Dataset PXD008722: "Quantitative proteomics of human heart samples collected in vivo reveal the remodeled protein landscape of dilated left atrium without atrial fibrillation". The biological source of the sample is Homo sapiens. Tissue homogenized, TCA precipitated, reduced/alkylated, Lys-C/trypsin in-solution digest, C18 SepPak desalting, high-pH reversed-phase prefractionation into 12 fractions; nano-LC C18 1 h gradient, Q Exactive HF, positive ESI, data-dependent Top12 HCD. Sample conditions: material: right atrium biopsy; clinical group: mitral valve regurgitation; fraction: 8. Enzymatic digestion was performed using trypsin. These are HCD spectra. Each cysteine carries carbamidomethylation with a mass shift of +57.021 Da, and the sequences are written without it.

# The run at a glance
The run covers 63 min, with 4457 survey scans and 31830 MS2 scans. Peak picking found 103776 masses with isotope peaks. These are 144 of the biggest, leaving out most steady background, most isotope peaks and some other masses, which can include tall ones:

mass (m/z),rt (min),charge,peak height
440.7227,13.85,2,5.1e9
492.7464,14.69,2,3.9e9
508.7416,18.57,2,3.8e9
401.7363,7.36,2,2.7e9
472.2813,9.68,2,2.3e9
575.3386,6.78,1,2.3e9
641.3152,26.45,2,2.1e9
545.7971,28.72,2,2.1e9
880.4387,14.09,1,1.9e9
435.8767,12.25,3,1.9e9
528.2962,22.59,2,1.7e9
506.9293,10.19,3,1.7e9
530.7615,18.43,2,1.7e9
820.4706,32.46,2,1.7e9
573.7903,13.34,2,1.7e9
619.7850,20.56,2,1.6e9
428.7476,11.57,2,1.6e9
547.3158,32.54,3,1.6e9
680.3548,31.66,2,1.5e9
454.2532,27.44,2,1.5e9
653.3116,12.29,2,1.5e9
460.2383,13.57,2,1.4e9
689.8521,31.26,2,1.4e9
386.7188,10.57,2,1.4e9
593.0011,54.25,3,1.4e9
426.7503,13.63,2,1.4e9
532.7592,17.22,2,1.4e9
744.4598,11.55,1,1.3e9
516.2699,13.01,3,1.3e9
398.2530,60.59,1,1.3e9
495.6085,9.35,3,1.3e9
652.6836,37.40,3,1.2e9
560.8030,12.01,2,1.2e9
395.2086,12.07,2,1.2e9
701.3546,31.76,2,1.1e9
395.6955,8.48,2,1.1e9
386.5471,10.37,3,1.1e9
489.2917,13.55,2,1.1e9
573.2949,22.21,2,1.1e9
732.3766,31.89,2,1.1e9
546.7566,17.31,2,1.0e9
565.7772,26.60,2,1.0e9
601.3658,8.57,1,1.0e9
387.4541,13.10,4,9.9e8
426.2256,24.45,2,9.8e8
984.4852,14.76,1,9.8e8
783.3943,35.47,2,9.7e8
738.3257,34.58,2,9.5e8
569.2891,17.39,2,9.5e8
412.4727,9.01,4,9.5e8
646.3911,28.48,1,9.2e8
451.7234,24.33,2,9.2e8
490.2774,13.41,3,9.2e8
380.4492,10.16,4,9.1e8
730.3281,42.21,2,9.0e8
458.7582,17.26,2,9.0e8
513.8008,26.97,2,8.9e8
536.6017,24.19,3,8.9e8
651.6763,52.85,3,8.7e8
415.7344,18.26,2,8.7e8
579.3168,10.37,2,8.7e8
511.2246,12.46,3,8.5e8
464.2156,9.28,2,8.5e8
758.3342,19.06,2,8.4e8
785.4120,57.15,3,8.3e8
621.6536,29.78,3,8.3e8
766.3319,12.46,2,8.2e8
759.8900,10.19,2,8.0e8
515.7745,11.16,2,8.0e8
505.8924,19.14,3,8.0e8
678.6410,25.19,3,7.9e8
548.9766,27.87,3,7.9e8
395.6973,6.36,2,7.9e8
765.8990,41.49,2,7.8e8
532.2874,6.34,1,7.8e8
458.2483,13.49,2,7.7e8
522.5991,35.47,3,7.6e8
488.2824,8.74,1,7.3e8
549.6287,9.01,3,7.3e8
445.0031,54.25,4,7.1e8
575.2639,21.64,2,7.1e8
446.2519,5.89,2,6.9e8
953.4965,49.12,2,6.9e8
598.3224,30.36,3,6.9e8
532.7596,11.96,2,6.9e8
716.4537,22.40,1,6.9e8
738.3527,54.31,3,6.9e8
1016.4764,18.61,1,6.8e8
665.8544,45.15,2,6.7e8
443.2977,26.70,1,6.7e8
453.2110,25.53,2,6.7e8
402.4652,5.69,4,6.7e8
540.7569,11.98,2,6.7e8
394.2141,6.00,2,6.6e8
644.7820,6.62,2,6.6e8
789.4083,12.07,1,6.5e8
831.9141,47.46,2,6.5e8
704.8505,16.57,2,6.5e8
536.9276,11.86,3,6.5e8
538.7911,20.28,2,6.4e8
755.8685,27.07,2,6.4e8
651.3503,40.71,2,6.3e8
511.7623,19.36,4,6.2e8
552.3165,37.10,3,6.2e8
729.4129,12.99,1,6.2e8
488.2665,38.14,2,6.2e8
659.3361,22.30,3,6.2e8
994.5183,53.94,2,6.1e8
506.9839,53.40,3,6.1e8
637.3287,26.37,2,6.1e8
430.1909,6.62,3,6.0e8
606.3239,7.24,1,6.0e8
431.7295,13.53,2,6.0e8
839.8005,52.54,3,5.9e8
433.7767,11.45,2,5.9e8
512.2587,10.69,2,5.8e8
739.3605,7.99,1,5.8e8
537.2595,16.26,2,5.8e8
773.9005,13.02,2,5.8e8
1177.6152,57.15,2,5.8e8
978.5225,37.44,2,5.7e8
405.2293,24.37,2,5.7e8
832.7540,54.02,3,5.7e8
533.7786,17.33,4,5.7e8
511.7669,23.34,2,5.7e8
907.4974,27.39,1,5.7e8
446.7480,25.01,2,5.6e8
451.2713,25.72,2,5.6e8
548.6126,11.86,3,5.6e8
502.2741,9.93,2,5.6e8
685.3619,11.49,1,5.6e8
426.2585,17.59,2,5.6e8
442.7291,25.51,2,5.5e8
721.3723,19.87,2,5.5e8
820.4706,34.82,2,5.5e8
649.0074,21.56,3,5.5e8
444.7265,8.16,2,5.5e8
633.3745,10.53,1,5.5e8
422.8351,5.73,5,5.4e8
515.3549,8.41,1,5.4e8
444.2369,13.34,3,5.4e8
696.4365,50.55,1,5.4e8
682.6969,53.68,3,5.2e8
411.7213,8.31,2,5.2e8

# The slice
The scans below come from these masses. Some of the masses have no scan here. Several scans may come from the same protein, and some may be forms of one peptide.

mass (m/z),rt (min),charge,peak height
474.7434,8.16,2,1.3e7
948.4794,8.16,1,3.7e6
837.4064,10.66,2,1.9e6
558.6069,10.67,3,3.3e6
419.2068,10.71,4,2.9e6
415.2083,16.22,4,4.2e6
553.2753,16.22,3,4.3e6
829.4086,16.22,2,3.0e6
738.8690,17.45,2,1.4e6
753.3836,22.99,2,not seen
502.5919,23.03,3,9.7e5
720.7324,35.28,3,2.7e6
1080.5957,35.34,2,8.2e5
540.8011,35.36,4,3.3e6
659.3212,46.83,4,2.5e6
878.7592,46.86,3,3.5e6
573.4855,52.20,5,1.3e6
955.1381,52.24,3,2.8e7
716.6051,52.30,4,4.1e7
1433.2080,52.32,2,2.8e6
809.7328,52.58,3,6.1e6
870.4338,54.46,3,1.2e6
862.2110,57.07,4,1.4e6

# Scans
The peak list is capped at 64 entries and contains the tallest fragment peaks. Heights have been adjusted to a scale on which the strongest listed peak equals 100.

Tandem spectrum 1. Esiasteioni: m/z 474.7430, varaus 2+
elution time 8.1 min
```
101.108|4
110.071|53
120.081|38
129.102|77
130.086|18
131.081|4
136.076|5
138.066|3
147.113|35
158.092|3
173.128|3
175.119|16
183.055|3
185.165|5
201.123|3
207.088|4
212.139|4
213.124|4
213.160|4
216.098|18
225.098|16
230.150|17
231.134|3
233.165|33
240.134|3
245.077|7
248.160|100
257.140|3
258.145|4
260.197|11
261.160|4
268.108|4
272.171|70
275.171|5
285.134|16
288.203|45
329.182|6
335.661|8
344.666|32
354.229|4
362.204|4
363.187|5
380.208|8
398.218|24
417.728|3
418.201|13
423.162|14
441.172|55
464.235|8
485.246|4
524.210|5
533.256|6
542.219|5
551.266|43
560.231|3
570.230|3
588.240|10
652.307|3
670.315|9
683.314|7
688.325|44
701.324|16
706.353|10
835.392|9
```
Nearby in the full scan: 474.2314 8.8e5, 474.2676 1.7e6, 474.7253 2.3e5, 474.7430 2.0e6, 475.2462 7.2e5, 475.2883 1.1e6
Likeliest peptide: LFHSTDTK [0.99]
Peak labels:
```
101.108|4 imm K
110.071|53 imm H
120.081|38 imm F
129.102|77 y1-H2O
130.086|18 y1-NH3
131.081|4 none
136.076|5 none
138.066|3 none
147.113|35 y1
158.092|3 none
173.128|3 none
175.119|16 none
183.055|3 none
185.165|5 none
201.123|3 none
207.088|4 int. HS-H2O
212.139|4 none
213.124|4 none
213.160|4 none
216.098|18 none
225.098|16 int. HS
230.150|17 y2-H2O
231.134|3 y2-NH3
233.165|33 a2
240.134|3 none
245.077|7 none
248.160|100 y2
257.140|3 int. FH-CO
258.145|4 none
260.197|11 none
261.160|4 b2
268.108|4 none
272.171|70 none
275.171|5 none
285.134|16 int. FH
288.203|45 none
329.182|6 none
335.661|8 y6-H2O²⁺
344.666|32 y6²⁺
354.229|4 none
362.204|4 none
363.187|5 y3
380.208|8 b3-H2O
398.218|24 b3
417.728|3 none
418.201|13 y7²⁺
423.162|14 none
441.172|55 int. HSTD
464.235|8 y4
485.246|4 b4
524.210|5 none
533.256|6 y5-H2O
542.219|5 none
551.266|43 y5
560.231|3 none
570.230|3 none
588.240|10 none
652.307|3 none
670.315|9 y6-H2O
683.314|7 b6-H2O
688.325|44 y6
701.324|16 b6
706.353|10 none
835.392|9 y7
```

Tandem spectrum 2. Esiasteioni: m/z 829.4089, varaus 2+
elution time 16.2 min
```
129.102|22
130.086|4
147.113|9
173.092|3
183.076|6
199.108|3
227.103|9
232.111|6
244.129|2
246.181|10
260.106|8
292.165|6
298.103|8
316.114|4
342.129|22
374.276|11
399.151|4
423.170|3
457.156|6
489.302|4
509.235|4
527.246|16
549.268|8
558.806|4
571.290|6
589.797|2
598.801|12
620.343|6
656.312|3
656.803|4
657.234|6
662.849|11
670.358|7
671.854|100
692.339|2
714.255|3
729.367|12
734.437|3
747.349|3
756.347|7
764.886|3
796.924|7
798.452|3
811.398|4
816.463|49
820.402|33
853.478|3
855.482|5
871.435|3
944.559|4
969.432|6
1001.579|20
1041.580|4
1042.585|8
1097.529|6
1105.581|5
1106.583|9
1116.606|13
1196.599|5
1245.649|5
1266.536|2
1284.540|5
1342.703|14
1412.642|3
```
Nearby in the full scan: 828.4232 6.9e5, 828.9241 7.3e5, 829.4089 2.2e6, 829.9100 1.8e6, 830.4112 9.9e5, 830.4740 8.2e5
Likeliest peptide: EADPEDGKPVMDKVK [0.99]
Peak labels:
```
129.102|22 y1-H2O
130.086|4 y1-NH3
147.113|9 y1
173.092|3 a2
183.076|6 b2-H2O
199.108|3 int. PE-CO
227.103|9 int. PE
232.111|6 none
244.129|2 int. DK
246.181|10 y2
260.106|8 none
292.165|6 none
298.103|8 b3-H2O
316.114|4 b3
342.129|22 int. DPE
374.276|11 y3
399.151|4 int. PEDG
423.170|3 none
457.156|6 int. DPED
489.302|4 y4
509.235|4 none
527.246|16 int. PEDGK
549.268|8 none
558.806|4 y10²⁺
571.290|6 int. PVMDK
589.797|2 none
598.801|12 none
620.343|6 y5
656.312|3 none
656.803|4 none
657.234|6 b6
662.849|11 y12-H2O²⁺
670.358|7 int. PVMDKV
671.854|100 y12²⁺
692.339|2 none
714.255|3 b7
729.367|12 y13²⁺
734.437|3 none
747.349|3 b14-H2O²⁺
756.347|7 none
764.886|3 y14²⁺
796.924|7 none
798.452|3 y7-H2O
811.398|4 none
816.463|49 y7
820.402|33 p-H2O²⁺
853.478|3 none
855.482|5 none
871.435|3 none
944.559|4 y8
969.432|6 none
1001.579|20 y9
1041.580|4 none
1042.585|8 none
1097.529|6 none
1105.581|5 none
1106.583|9 none
1116.606|13 y10
1196.599|5 none
1245.649|5 y11
1266.536|2 b12-H2O
1284.540|5 b12
1342.703|14 y12
1412.642|3 b13
```

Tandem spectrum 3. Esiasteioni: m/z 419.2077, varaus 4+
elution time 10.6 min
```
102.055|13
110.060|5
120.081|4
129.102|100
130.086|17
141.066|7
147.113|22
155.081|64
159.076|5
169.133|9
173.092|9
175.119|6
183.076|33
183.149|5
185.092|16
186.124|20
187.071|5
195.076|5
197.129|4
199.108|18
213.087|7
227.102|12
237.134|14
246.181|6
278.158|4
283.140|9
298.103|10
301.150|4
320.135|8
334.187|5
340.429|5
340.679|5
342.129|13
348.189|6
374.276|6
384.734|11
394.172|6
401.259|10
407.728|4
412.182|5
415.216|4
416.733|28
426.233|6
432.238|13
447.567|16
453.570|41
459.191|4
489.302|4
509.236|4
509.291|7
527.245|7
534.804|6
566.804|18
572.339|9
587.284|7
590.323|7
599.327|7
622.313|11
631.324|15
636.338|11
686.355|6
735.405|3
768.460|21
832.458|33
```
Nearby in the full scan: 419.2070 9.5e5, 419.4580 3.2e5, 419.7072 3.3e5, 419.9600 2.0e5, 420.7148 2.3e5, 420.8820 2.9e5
Compared with scan 2, the neutral mass is about 16.00 Da heavier. The peaks in common include scan 2's y1, y2, y3 and y4. Shifted by that mass, divided by the ion's charge: that scan's y5 to 636.338, y7 to 832.458, y10²⁺ to 566.804.
Likeliest peptide: EADPEDGKPVM[+15.9949]DKVK [0.99]
Peak labels:
```
102.055|13 a1
110.060|5 none
120.081|4 none
129.102|100 y1-H2O
130.086|17 y1-NH3
141.066|7 none
147.113|22 y1
155.081|64 none
159.076|5 none
169.133|9 none
173.092|9 a2
175.119|6 none
183.076|33 b2-H2O
183.149|5 none
185.092|16 none
186.124|20 none
187.071|5 none
195.076|5 none
197.129|4 none
199.108|18 none
213.087|7 none
227.102|12 none
237.134|14 none
246.181|6 y2
278.158|4 y7³⁺
283.140|9 none
298.103|10 b3-H2O
301.150|4 int. DGK
320.135|8 none
334.187|5 none
340.429|5 y12⁴⁺
340.679|5 y12⁴⁺ 13C
342.129|13 int. DPE
348.189|6 none
374.276|6 y3
384.734|11 y7-CH4SO²⁺
394.172|6 none
401.259|10 none
407.728|4 y7-H2O²⁺
412.182|5 none
415.216|4 none
416.733|28 y7²⁺
426.233|6 none
432.238|13 none
447.567|16 none
453.570|41 y12³⁺
459.191|4 int. PVM[+15.9949]D
489.302|4 y4
509.236|4 none
509.291|7 y9²⁺
527.245|7 int. PEDGK
534.804|6 y10-CH4SO²⁺
566.804|18 y10²⁺
572.339|9 y5-CH4SO
587.284|7 int. PVM[+15.9949]DK
590.323|7 none
599.327|7 y11-CH4SO²⁺
622.313|11 none
631.324|15 y11²⁺
636.338|11 y5
686.355|6 int. PVM[+15.9949]DKV
735.405|3 y6
768.460|21 y7-CH4SO
832.458|33 y7
```

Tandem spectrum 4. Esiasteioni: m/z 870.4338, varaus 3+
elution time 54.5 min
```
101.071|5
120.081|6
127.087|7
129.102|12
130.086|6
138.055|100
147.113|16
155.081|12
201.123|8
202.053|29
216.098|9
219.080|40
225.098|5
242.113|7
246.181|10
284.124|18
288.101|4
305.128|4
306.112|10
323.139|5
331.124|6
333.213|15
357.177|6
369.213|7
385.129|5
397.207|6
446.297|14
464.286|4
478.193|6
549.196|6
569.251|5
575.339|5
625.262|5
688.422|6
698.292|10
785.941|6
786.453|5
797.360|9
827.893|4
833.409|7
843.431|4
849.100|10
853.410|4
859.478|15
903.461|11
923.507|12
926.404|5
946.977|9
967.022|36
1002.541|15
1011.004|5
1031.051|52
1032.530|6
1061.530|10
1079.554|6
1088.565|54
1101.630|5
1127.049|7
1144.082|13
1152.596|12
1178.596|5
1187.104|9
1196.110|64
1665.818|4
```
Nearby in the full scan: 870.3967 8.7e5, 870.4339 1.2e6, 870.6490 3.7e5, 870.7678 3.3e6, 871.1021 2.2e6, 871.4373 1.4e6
Likeliest peptide: AM[+15.9949]SQDGASQFQEVIRQELELSVK [0.99]
Peak labels:
```
101.071|5 imm Q
120.081|6 imm F
127.087|7 none
129.102|12 y1-H2O
130.086|6 y1-NH3
138.055|100 none
147.113|16 y1
155.081|12 b2-CH4SO
201.123|8 int. LS
202.053|29 none
216.098|9 int. SQ
219.080|40 b2
225.098|5 none
242.113|7 b3-CH4SO
246.181|10 y2
284.124|18 none
288.101|4 b3-H2O
305.128|4 none
306.112|10 b3
323.139|5 none
331.124|6 int. SQD
333.213|15 y3
357.177|6 int. QEV
369.213|7 none
385.129|5 none
397.207|6 none
446.297|14 y4
464.286|4 none
478.193|6 none
549.196|6 b5
569.251|5 none
575.339|5 y5
625.262|5 none
688.422|6 y6
698.292|10 none
785.941|6 y13²⁺
786.453|5 none
797.360|9 none
827.893|4 none
833.409|7 none
843.431|4 none
849.100|10 p-CH4SO³⁺
853.410|4 none
859.478|15 y14²⁺
903.461|11 none
923.507|12 y15²⁺
926.404|5 none
946.977|9 none
967.022|36 y16²⁺
1002.541|15 y17²⁺
1011.004|5 none
1031.051|52 y18²⁺
1032.530|6 none
1061.530|10 none
1079.554|6 y19-H2O²⁺
1088.565|54 y19²⁺
1101.630|5 y9
1127.049|7 none
1144.082|13 y20-NH3²⁺
1152.596|12 y20²⁺
1178.596|5 none
1187.104|9 y21-H2O²⁺
1196.110|64 y21²⁺
1665.818|4 none
```

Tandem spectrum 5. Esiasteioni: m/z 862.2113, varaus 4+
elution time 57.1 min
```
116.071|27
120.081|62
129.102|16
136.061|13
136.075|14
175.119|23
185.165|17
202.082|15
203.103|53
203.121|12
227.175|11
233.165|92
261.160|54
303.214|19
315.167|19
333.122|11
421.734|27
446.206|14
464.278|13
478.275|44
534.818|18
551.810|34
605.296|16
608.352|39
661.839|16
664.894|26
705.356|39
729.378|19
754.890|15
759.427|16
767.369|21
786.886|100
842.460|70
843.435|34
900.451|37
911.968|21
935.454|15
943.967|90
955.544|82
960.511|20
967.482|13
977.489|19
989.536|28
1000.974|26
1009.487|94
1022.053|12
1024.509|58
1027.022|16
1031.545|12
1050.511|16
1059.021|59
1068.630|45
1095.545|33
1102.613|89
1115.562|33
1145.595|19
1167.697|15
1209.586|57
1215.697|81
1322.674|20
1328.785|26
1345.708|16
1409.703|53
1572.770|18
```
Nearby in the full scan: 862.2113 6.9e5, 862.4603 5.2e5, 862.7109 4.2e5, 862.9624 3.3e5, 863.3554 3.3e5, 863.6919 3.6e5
Likeliest peptide: FLPVKTTSDLLLVMSNLYSLNAGSLTM[+15.9949]SEKR as its M+1 isotope [0.99]
Peak labels:
```
116.071|27 none
120.081|62 imm F
129.102|16 none
136.061|13 none
136.075|14 imm Y
175.119|23 y1
185.165|17 none
202.082|15 int. SN
203.103|53 int. TT
203.121|12 none
227.175|11 int. LL
233.165|92 a2
261.160|54 b2
303.214|19 y2
315.167|19 int. SNL
333.122|11 int. MSN
421.734|27 none
446.206|14 int. MSNL
464.278|13 none
478.275|44 none
534.818|18 none
551.810|34 b10²⁺
605.296|16 y11²⁺
608.352|39 b11²⁺
661.839|16 y12²⁺
664.894|26 b12²⁺
705.356|39 y13²⁺
729.378|19 none
754.890|15 y14-CH4SO²⁺
759.427|16 none
767.369|21 y6
786.886|100 y14²⁺
842.460|70 none
843.435|34 y15²⁺
900.451|37 y16²⁺
911.968|21 y17-CH4SO²⁺
935.454|15 y17-NH3²⁺
943.967|90 y17²⁺
955.544|82 none
960.511|20 y9-CH4SO
967.482|13 y8
977.489|19 y18-CH4SO²⁺
989.536|28 b9
1000.974|26 y18-NH3²⁺
1009.487|94 y18²⁺
1022.053|12 none
1024.509|58 y9
1027.022|16 y19-CH4SO²⁺
1031.545|12 y10-CH4SO
1050.511|16 y19-NH3²⁺
1059.021|59 y19²⁺
1068.630|45 none
1095.545|33 y10
1102.613|89 b10
1115.562|33 y20²⁺
1145.595|19 y11-CH4SO
1167.697|15 none
1209.586|57 y11
1215.697|81 b11
1322.674|20 y12
1328.785|26 b12
1345.708|16 y13-CH4SO
1409.703|53 y13
1572.770|18 y14
```

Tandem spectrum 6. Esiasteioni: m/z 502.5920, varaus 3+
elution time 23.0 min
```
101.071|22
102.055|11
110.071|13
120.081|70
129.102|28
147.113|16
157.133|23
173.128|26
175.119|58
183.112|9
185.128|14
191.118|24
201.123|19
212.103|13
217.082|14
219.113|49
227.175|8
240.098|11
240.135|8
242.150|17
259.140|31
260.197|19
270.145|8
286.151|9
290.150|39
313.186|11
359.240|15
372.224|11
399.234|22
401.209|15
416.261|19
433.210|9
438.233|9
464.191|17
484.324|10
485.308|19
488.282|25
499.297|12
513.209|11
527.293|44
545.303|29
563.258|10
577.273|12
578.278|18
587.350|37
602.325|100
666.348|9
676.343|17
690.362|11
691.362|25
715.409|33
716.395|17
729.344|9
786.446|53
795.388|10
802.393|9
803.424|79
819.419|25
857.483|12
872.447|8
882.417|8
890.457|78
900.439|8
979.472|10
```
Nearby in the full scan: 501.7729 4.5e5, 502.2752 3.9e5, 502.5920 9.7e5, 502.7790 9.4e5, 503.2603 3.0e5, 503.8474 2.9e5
Likeliest peptide: RELQPSEEVTW[+3.9949]K [0.40]
Peak labels:
```
101.071|22 imm Q
102.055|11 imm E
110.071|13 none
120.081|70 none
129.102|28 y1-H2O
147.113|16 y1
157.133|23 none
173.128|26 none
175.119|58 none
183.112|9 none
185.128|14 none
191.118|24 b3-H2O²⁺
201.123|19 none
212.103|13 none
217.082|14 none
219.113|49 none
227.175|8 none
240.098|11 none
240.135|8 none
242.150|17 none
259.140|31 none
260.197|19 none
270.145|8 none
286.151|9 b2
290.150|39 none
313.186|11 none
359.240|15 none
372.224|11 none
399.234|22 b3
401.209|15 none
416.261|19 none
433.210|9 none
438.233|9 y3
464.191|17 none
484.324|10 none
485.308|19 none
488.282|25 none
499.297|12 a4
513.209|11 none
527.293|44 b4
545.303|29 none
563.258|10 none
577.273|12 none
578.278|18 none
587.350|37 none
602.325|100 none
666.348|9 y5
676.343|17 none
690.362|11 none
691.362|25 none
715.409|33 none
716.395|17 none
729.344|9 none
786.446|53 none
795.388|10 y6
802.393|9 none
803.424|79 none
819.419|25 none
857.483|12 none
872.447|8 none
882.417|8 y7
890.457|78 none
900.439|8 none
979.472|10 y8
```

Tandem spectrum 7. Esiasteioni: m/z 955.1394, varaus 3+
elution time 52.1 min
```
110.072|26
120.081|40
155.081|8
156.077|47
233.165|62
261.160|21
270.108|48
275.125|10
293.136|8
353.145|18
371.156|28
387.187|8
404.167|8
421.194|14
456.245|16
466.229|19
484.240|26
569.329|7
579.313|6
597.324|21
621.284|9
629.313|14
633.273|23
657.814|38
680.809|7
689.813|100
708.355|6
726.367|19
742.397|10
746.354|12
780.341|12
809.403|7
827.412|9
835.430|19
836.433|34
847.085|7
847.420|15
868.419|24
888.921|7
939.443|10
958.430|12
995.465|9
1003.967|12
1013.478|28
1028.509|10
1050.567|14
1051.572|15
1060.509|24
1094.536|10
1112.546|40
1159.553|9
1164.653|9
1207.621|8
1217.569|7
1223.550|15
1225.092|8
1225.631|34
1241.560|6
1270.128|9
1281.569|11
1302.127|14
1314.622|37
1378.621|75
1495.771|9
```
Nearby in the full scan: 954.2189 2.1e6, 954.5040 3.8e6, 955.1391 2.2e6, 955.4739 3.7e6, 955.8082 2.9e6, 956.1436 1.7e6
Likeliest peptide: IFPGDTILETGEVIPPM[+15.9949]KEFPDQHH [0.99]
Peak labels:
```
110.072|26 imm H
120.081|40 imm F
155.081|8 int. PG
156.077|47 y1
233.165|62 a2
261.160|21 b2
270.108|48 int. PGD
275.125|10 y2-H2O
293.136|8 y2
353.145|18 none
371.156|28 int. PGDT
387.187|8 int. GDTI
404.167|8 y3-NH3
421.194|14 y3
456.245|16 none
466.229|19 none
484.240|26 int. PGDTI
569.329|7 none
579.313|6 none
597.324|21 int. PGDTIL
621.284|9 none
629.313|14 none
633.273|23 y5
657.814|38 y11-CH4SO²⁺
680.809|7 y11-H2O²⁺
689.813|100 y11²⁺
708.355|6 none
726.367|19 none
742.397|10 none
746.354|12 y12²⁺
780.341|12 y6
809.403|7 none
827.412|9 none
835.430|19 none
836.433|34 none
847.085|7 none
847.420|15 none
868.419|24 y23³⁺
888.921|7 y15²⁺
939.443|10 y16²⁺
958.430|12 none
995.465|9 none
1003.967|12 y17²⁺
1013.478|28 none
1028.509|10 y18-CH4SO²⁺
1050.567|14 none
1051.572|15 none
1060.509|24 y18²⁺
1094.536|10 none
1112.546|40 none
1159.553|9 none
1164.653|9 none
1207.621|8 none
1217.569|7 y10-CH4SO
1223.550|15 none
1225.092|8 y21²⁺
1225.631|34 none
1241.560|6 none
1270.128|9 y23-CH4SO²⁺
1281.569|11 y10
1302.127|14 y23²⁺
1314.622|37 y11-CH4SO
1378.621|75 y11
1495.771|9 none
```

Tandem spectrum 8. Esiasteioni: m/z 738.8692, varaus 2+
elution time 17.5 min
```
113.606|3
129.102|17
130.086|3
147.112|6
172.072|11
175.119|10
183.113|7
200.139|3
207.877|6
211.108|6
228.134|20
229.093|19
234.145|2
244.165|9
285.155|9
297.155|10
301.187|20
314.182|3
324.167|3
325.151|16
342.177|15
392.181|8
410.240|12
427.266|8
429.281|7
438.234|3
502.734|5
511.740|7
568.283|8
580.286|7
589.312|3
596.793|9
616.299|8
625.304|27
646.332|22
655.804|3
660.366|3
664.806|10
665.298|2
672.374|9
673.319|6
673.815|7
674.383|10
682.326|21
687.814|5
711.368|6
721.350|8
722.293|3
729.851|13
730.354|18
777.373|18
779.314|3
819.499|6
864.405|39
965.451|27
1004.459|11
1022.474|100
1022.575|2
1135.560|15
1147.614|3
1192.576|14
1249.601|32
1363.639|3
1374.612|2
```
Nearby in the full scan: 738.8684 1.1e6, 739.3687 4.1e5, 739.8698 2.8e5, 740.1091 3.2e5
Likeliest peptide: LNGGLGTSMGCKGPK [0.99]
Peak labels:
```
113.606|3 none
129.102|17 y1-H2O
130.086|3 y1-NH3
147.112|6 y1
172.072|11 int. NG
175.119|10 none
183.113|7 none
200.139|3 a2
207.877|6 none
211.108|6 b2-NH3
228.134|20 b2
229.093|19 int. NGG
234.145|2 none
244.165|9 y2
285.155|9 b3
297.155|10 none
301.187|20 y3
314.182|3 a4
324.167|3 b4-H2O
325.151|16 b4-NH3
342.177|15 b4
392.181|8 none
410.240|12 none
427.266|8 none
429.281|7 y4
438.234|3 b5-NH3
502.734|5 y10-H2O²⁺
511.740|7 y10²⁺
568.283|8 y11²⁺
580.286|7 none
589.312|3 y5
596.793|9 y12²⁺
616.299|8 y13-H2O²⁺
625.304|27 y13²⁺
646.332|22 y6
655.804|3 none
660.366|3 none
664.806|10 none
665.298|2 none
672.374|9 none
673.319|6 y14-H2O²⁺
673.815|7 y14-NH3²⁺
674.383|10 none
682.326|21 y14²⁺
687.814|5 none
711.368|6 none
721.350|8 none
722.293|3 none
729.851|13 none
730.354|18 p-NH3²⁺
777.373|18 y7
779.314|3 none
819.499|6 none
864.405|39 y8
965.451|27 y9
1004.459|11 y10-H2O
1022.474|100 y10
1022.575|2 none
1135.560|15 y11
1147.614|3 none
1192.576|14 y12
1249.601|32 y13
1363.639|3 y14
1374.612|2 none
```

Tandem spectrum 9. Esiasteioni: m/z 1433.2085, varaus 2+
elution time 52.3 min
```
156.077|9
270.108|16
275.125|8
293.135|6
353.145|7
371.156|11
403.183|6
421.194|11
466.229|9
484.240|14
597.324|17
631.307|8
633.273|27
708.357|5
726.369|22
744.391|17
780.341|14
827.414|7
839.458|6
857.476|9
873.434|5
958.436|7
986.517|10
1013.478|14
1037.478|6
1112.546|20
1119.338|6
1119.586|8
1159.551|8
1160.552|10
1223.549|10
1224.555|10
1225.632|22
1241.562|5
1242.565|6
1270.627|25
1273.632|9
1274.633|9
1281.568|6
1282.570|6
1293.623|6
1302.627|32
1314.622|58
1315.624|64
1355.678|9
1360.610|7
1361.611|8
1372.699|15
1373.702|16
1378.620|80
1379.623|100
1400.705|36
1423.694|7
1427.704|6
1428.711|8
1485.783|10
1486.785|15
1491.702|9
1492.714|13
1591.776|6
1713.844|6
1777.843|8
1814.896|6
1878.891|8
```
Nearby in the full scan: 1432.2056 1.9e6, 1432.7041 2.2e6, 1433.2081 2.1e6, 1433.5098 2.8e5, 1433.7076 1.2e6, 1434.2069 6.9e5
Likeliest peptide: IFPGDTILETGEVIPPM[+15.9949]KEFPDQHH as its M+2 isotope [0.95]
Peak labels:
```
156.077|9 y1
270.108|16 int. PGD
275.125|8 y2-H2O
293.135|6 y2
353.145|7 none
371.156|11 int. PGDT
403.183|6 y3-H2O
421.194|11 y3
466.229|9 none
484.240|14 int. PGDTI
597.324|17 int. PGDTIL
631.307|8 b6
633.273|27 y5
708.357|5 none
726.369|22 none
744.391|17 b7
780.341|14 y6
827.414|7 none
839.458|6 b8-H2O
857.476|9 b8
873.434|5 none
958.436|7 none
986.517|10 b9
1013.478|14 none
1037.478|6 y8
1112.546|20 none
1119.338|6 none
1119.586|8 none
1159.551|8 none
1160.552|10 none
1223.549|10 none
1224.555|10 none
1225.632|22 none
1241.562|5 none
1242.565|6 none
1270.627|25 none
1273.632|9 b12
1274.633|9 b12 13C
1281.568|6 y10
1282.570|6 y10 13C
1293.623|6 y23-NH3²⁺
1302.627|32 none
1314.622|58 y11-CH4SO
1315.624|64 y11-CH4SO 13C
1355.678|9 none
1360.610|7 y11-H2O
1361.611|8 y11-H2O 13C
1372.699|15 b13
1373.702|16 b13 13C
1378.620|80 y11
1379.623|100 y11 13C
1400.705|36 none
1423.694|7 p-NH3²⁺
1427.704|6 y12-CH4SO
1428.711|8 y12-CH4SO 13C
1485.783|10 b14
1486.785|15 b14 13C
1491.702|9 y12
1492.714|13 y12 13C
1591.776|6 none
1713.844|6 none
1777.843|8 none
1814.896|6 none
1878.891|8 none
```

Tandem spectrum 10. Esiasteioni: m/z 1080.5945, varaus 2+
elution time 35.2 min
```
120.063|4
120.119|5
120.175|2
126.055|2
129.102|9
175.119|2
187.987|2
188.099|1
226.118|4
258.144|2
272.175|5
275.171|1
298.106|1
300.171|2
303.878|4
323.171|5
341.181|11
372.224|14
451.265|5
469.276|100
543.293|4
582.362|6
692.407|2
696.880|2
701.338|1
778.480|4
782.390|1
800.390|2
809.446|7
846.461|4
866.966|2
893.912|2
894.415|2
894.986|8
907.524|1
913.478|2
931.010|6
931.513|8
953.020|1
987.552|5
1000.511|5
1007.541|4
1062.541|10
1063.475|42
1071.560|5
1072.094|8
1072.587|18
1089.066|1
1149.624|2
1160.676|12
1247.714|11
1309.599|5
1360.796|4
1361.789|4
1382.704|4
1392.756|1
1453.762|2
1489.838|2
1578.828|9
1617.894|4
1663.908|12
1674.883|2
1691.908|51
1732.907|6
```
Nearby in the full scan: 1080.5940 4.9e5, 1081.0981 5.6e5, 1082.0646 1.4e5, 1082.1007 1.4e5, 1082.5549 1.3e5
Likeliest peptide: WLKDQELSPREPVLPPQK [0.99]
Peak labels:
```
120.063|4 none
120.119|5 none
120.175|2 none
126.055|2 none
129.102|9 y1-H2O
175.119|2 none
187.987|2 none
188.099|1 none
226.118|4 int. PQ
258.144|2 y2-NH3
272.175|5 a2
275.171|1 y2
298.106|1 none
300.171|2 b2
303.878|4 none
323.171|5 int. PPQ
341.181|11 none
372.224|14 y3
451.265|5 y4-H2O
469.276|100 y4
543.293|4 b4
582.362|6 y5
692.407|2 int. PREPVL
696.880|2 none
701.338|1 none
778.480|4 y7
782.390|1 b6-H2O
800.390|2 b6
809.446|7 y14²⁺
846.461|4 b14²⁺
866.966|2 y15²⁺
893.912|2 none
894.415|2 none
894.986|8 b15²⁺
907.524|1 y8
913.478|2 b7
931.010|6 y16²⁺
931.513|8 y16²⁺ 13C
953.020|1 none
987.552|5 y17²⁺
1000.511|5 b8
1007.541|4 b17²⁺
1062.541|10 none
1063.475|42 none
1071.560|5 none
1072.094|8 none
1072.587|18 none
1089.066|1 none
1149.624|2 none
1160.676|12 y10
1247.714|11 y11
1309.599|5 none
1360.796|4 y12
1361.789|4 y12 13C
1382.704|4 b11
1392.756|1 none
1453.762|2 none
1489.838|2 y13
1578.828|9 b13
1617.894|4 y14
1663.908|12 a14
1674.883|2 b14-NH3
1691.908|51 b14
1732.907|6 y15
```

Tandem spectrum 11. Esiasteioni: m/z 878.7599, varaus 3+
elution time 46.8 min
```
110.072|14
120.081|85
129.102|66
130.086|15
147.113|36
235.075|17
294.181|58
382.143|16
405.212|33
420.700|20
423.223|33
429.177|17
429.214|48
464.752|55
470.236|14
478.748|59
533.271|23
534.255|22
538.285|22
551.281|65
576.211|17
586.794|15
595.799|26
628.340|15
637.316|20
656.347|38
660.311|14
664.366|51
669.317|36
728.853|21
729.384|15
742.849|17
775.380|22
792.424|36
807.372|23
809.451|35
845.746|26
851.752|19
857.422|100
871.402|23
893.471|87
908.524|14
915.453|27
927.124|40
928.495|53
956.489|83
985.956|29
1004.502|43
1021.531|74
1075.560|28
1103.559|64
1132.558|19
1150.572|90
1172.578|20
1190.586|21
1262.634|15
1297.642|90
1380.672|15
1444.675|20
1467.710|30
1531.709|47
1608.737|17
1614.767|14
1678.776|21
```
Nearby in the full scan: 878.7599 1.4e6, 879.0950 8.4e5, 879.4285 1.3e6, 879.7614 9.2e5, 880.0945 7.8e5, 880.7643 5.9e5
Likeliest peptide: KRAGGAN[+0.9840]SNVFSM[+15.9949]FEQTQIQEFK [0.90]
Peak labels:
```
110.072|14 none
120.081|85 imm F
129.102|66 y1-H2O
130.086|15 y1-NH3
147.113|36 y1
235.075|17 int. SM[+15.9949]
294.181|58 y2
382.143|16 int. FSM[+15.9949]
405.212|33 y3-H2O
420.700|20 b9-NH3²⁺
423.223|33 y3
429.177|17 none
429.214|48 b9²⁺
464.752|55 none
470.236|14 b10-NH3²⁺
478.748|59 b10²⁺
533.271|23 y4-H2O
534.255|22 y4-NH3
538.285|22 none
551.281|65 y4
576.211|17 none
586.794|15 b12-H2O²⁺
595.799|26 b12²⁺
628.340|15 none
637.316|20 none
656.347|38 b7
660.311|14 b13-H2O²⁺
664.366|51 y5
669.317|36 b13²⁺
728.853|21 none
729.384|15 none
742.849|17 b14²⁺
775.380|22 none
792.424|36 y6
807.372|23 b15²⁺
809.451|35 none
845.746|26 none
851.752|19 none
857.422|100 b9
871.402|23 b16²⁺
893.471|87 y7
908.524|14 none
915.453|27 none
927.124|40 none
928.495|53 a10
956.489|83 b10
985.956|29 b18²⁺
1004.502|43 y8-NH3
1021.531|74 y8
1075.560|28 a11
1103.559|64 b11
1132.558|19 y9-H2O
1150.572|90 y9
1172.578|20 b12-H2O
1190.586|21 b12
1262.634|15 none
1297.642|90 y10
1380.672|15 y11-CH4SO
1444.675|20 y11
1467.710|30 y12-CH4SO
1531.709|47 y12
1608.737|17 none
1614.767|14 none
1678.776|21 y13
```

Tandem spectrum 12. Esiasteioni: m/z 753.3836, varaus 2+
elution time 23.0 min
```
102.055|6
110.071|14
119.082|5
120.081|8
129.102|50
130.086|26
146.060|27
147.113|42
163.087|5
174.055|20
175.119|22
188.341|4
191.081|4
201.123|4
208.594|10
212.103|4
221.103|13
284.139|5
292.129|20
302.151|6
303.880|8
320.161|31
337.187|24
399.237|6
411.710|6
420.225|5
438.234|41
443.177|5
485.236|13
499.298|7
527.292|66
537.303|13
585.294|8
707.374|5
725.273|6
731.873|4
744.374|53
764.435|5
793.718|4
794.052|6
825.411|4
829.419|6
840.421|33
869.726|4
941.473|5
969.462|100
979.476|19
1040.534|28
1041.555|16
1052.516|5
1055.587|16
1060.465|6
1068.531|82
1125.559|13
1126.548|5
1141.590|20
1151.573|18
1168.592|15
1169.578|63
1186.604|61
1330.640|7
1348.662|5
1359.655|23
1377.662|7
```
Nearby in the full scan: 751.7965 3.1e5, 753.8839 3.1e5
Likeliest peptide: RELQPSEEVTW[+3.9949]K [0.90]
Peak labels:
```
102.055|6 imm E
110.071|14 none
119.082|5 none
120.081|8 none
129.102|50 y1-H2O
130.086|26 y1-NH3
146.060|27 none
147.113|42 y1
163.087|5 none
174.055|20 none
175.119|22 none
188.341|4 none
191.081|4 none
201.123|4 int. VT
208.594|10 none
212.103|4 none
221.103|13 none
284.139|5 none
292.129|20 int. TW[+3.9949]
302.151|6 none
303.880|8 none
320.161|31 y2-NH3
337.187|24 y2
399.237|6 b3
411.710|6 b7-H2O²⁺
420.225|5 y3-H2O
438.234|41 y3
443.177|5 int. PSEE
485.236|13 b8²⁺
499.298|7 a4
527.292|66 b4
537.303|13 y4
585.294|8 b10²⁺
707.374|5 none
725.273|6 none
731.873|4 none
744.374|53 p-H2O²⁺
764.435|5 none
793.718|4 none
794.052|6 none
825.411|4 none
829.419|6 none
840.421|33 b7
869.726|4 none
941.473|5 a8
969.462|100 b8
979.476|19 y8
1040.534|28 a9
1041.555|16 none
1052.516|5 none
1055.587|16 none
1060.465|6 none
1068.531|82 b9
1125.559|13 none
1126.548|5 none
1141.590|20 a10
1151.573|18 b10-H2O
1168.592|15 none
1169.578|63 b10
1186.604|61 none
1330.640|7 none
1348.662|5 none
1359.655|23 b11
1377.662|7 none
```

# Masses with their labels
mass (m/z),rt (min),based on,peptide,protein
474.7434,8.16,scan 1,LFHSTDTK,RNF114
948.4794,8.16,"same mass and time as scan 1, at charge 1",LFHSTDTK,RNF114
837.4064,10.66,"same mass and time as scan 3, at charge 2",EADPEDGKPVM[+15.9949]DKVK,CAST
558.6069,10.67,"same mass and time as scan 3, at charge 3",EADPEDGKPVM[+15.9949]DKVK,CAST
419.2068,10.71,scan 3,EADPEDGKPVM[+15.9949]DKVK,CAST
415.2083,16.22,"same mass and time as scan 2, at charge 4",EADPEDGKPVMDKVK,CAST
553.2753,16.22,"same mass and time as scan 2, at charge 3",EADPEDGKPVMDKVK,CAST
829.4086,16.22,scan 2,EADPEDGKPVMDKVK,CAST
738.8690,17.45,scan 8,LNGGLGTSMGCKGPK,UGP2
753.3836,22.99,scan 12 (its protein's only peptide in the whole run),RELQPSEEVTW[+3.9949]K,NDUFB1 (rests on one peptide)
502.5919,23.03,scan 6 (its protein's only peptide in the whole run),RELQPSEEVTW[+3.9949]K (only a guess),"NDUFB1, if the peptide is right (rests on one peptide)"
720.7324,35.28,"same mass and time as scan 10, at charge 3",WLKDQELSPREPVLPPQK,NDUFB6
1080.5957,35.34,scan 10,WLKDQELSPREPVLPPQK,NDUFB6
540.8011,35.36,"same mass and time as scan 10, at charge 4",WLKDQELSPREPVLPPQK,NDUFB6
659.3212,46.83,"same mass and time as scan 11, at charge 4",KRAGGAN[+0.9840]SNVFSM[+15.9949]FEQTQIQEFK,MYL2
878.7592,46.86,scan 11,KRAGGAN[+0.9840]SNVFSM[+15.9949]FEQTQIQEFK,MYL2
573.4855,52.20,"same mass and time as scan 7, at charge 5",IFPGDTILETGEVIPPM[+15.9949]KEFPDQHH,NDUFB6
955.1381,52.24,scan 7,IFPGDTILETGEVIPPM[+15.9949]KEFPDQHH,NDUFB6
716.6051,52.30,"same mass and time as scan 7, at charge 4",IFPGDTILETGEVIPPM[+15.9949]KEFPDQHH,NDUFB6
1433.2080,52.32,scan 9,IFPGDTILETGEVIPPM[+15.9949]KEFPDQHH as its M+2 isotope,NDUFB6
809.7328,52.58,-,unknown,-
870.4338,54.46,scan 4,AM[+15.9949]SQDGASQFQEVIRQELELSVK,UGP2
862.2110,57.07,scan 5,FLPVKTTSDLLLVMSNLYSLNAGSLTM[+15.9949]SEKR as its M+1 isotope,UGP2

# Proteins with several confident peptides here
- Scans 4, 5 and 8: 3 peptides of UTP--glucose-1-phosphate uridylyltransferase (UGP2, Q16851). These scans cover residues 11-33, 113-127 and 392-422 of its 508 residues.
- Scans 7, 9 and 10: 2 peptides of NADH dehydrogenase [ubiquinone] 1 beta subcomplex subunit 6 (NDUFB6, O95139). These scans cover residues 22-39 and 104-128 of its 128 residues.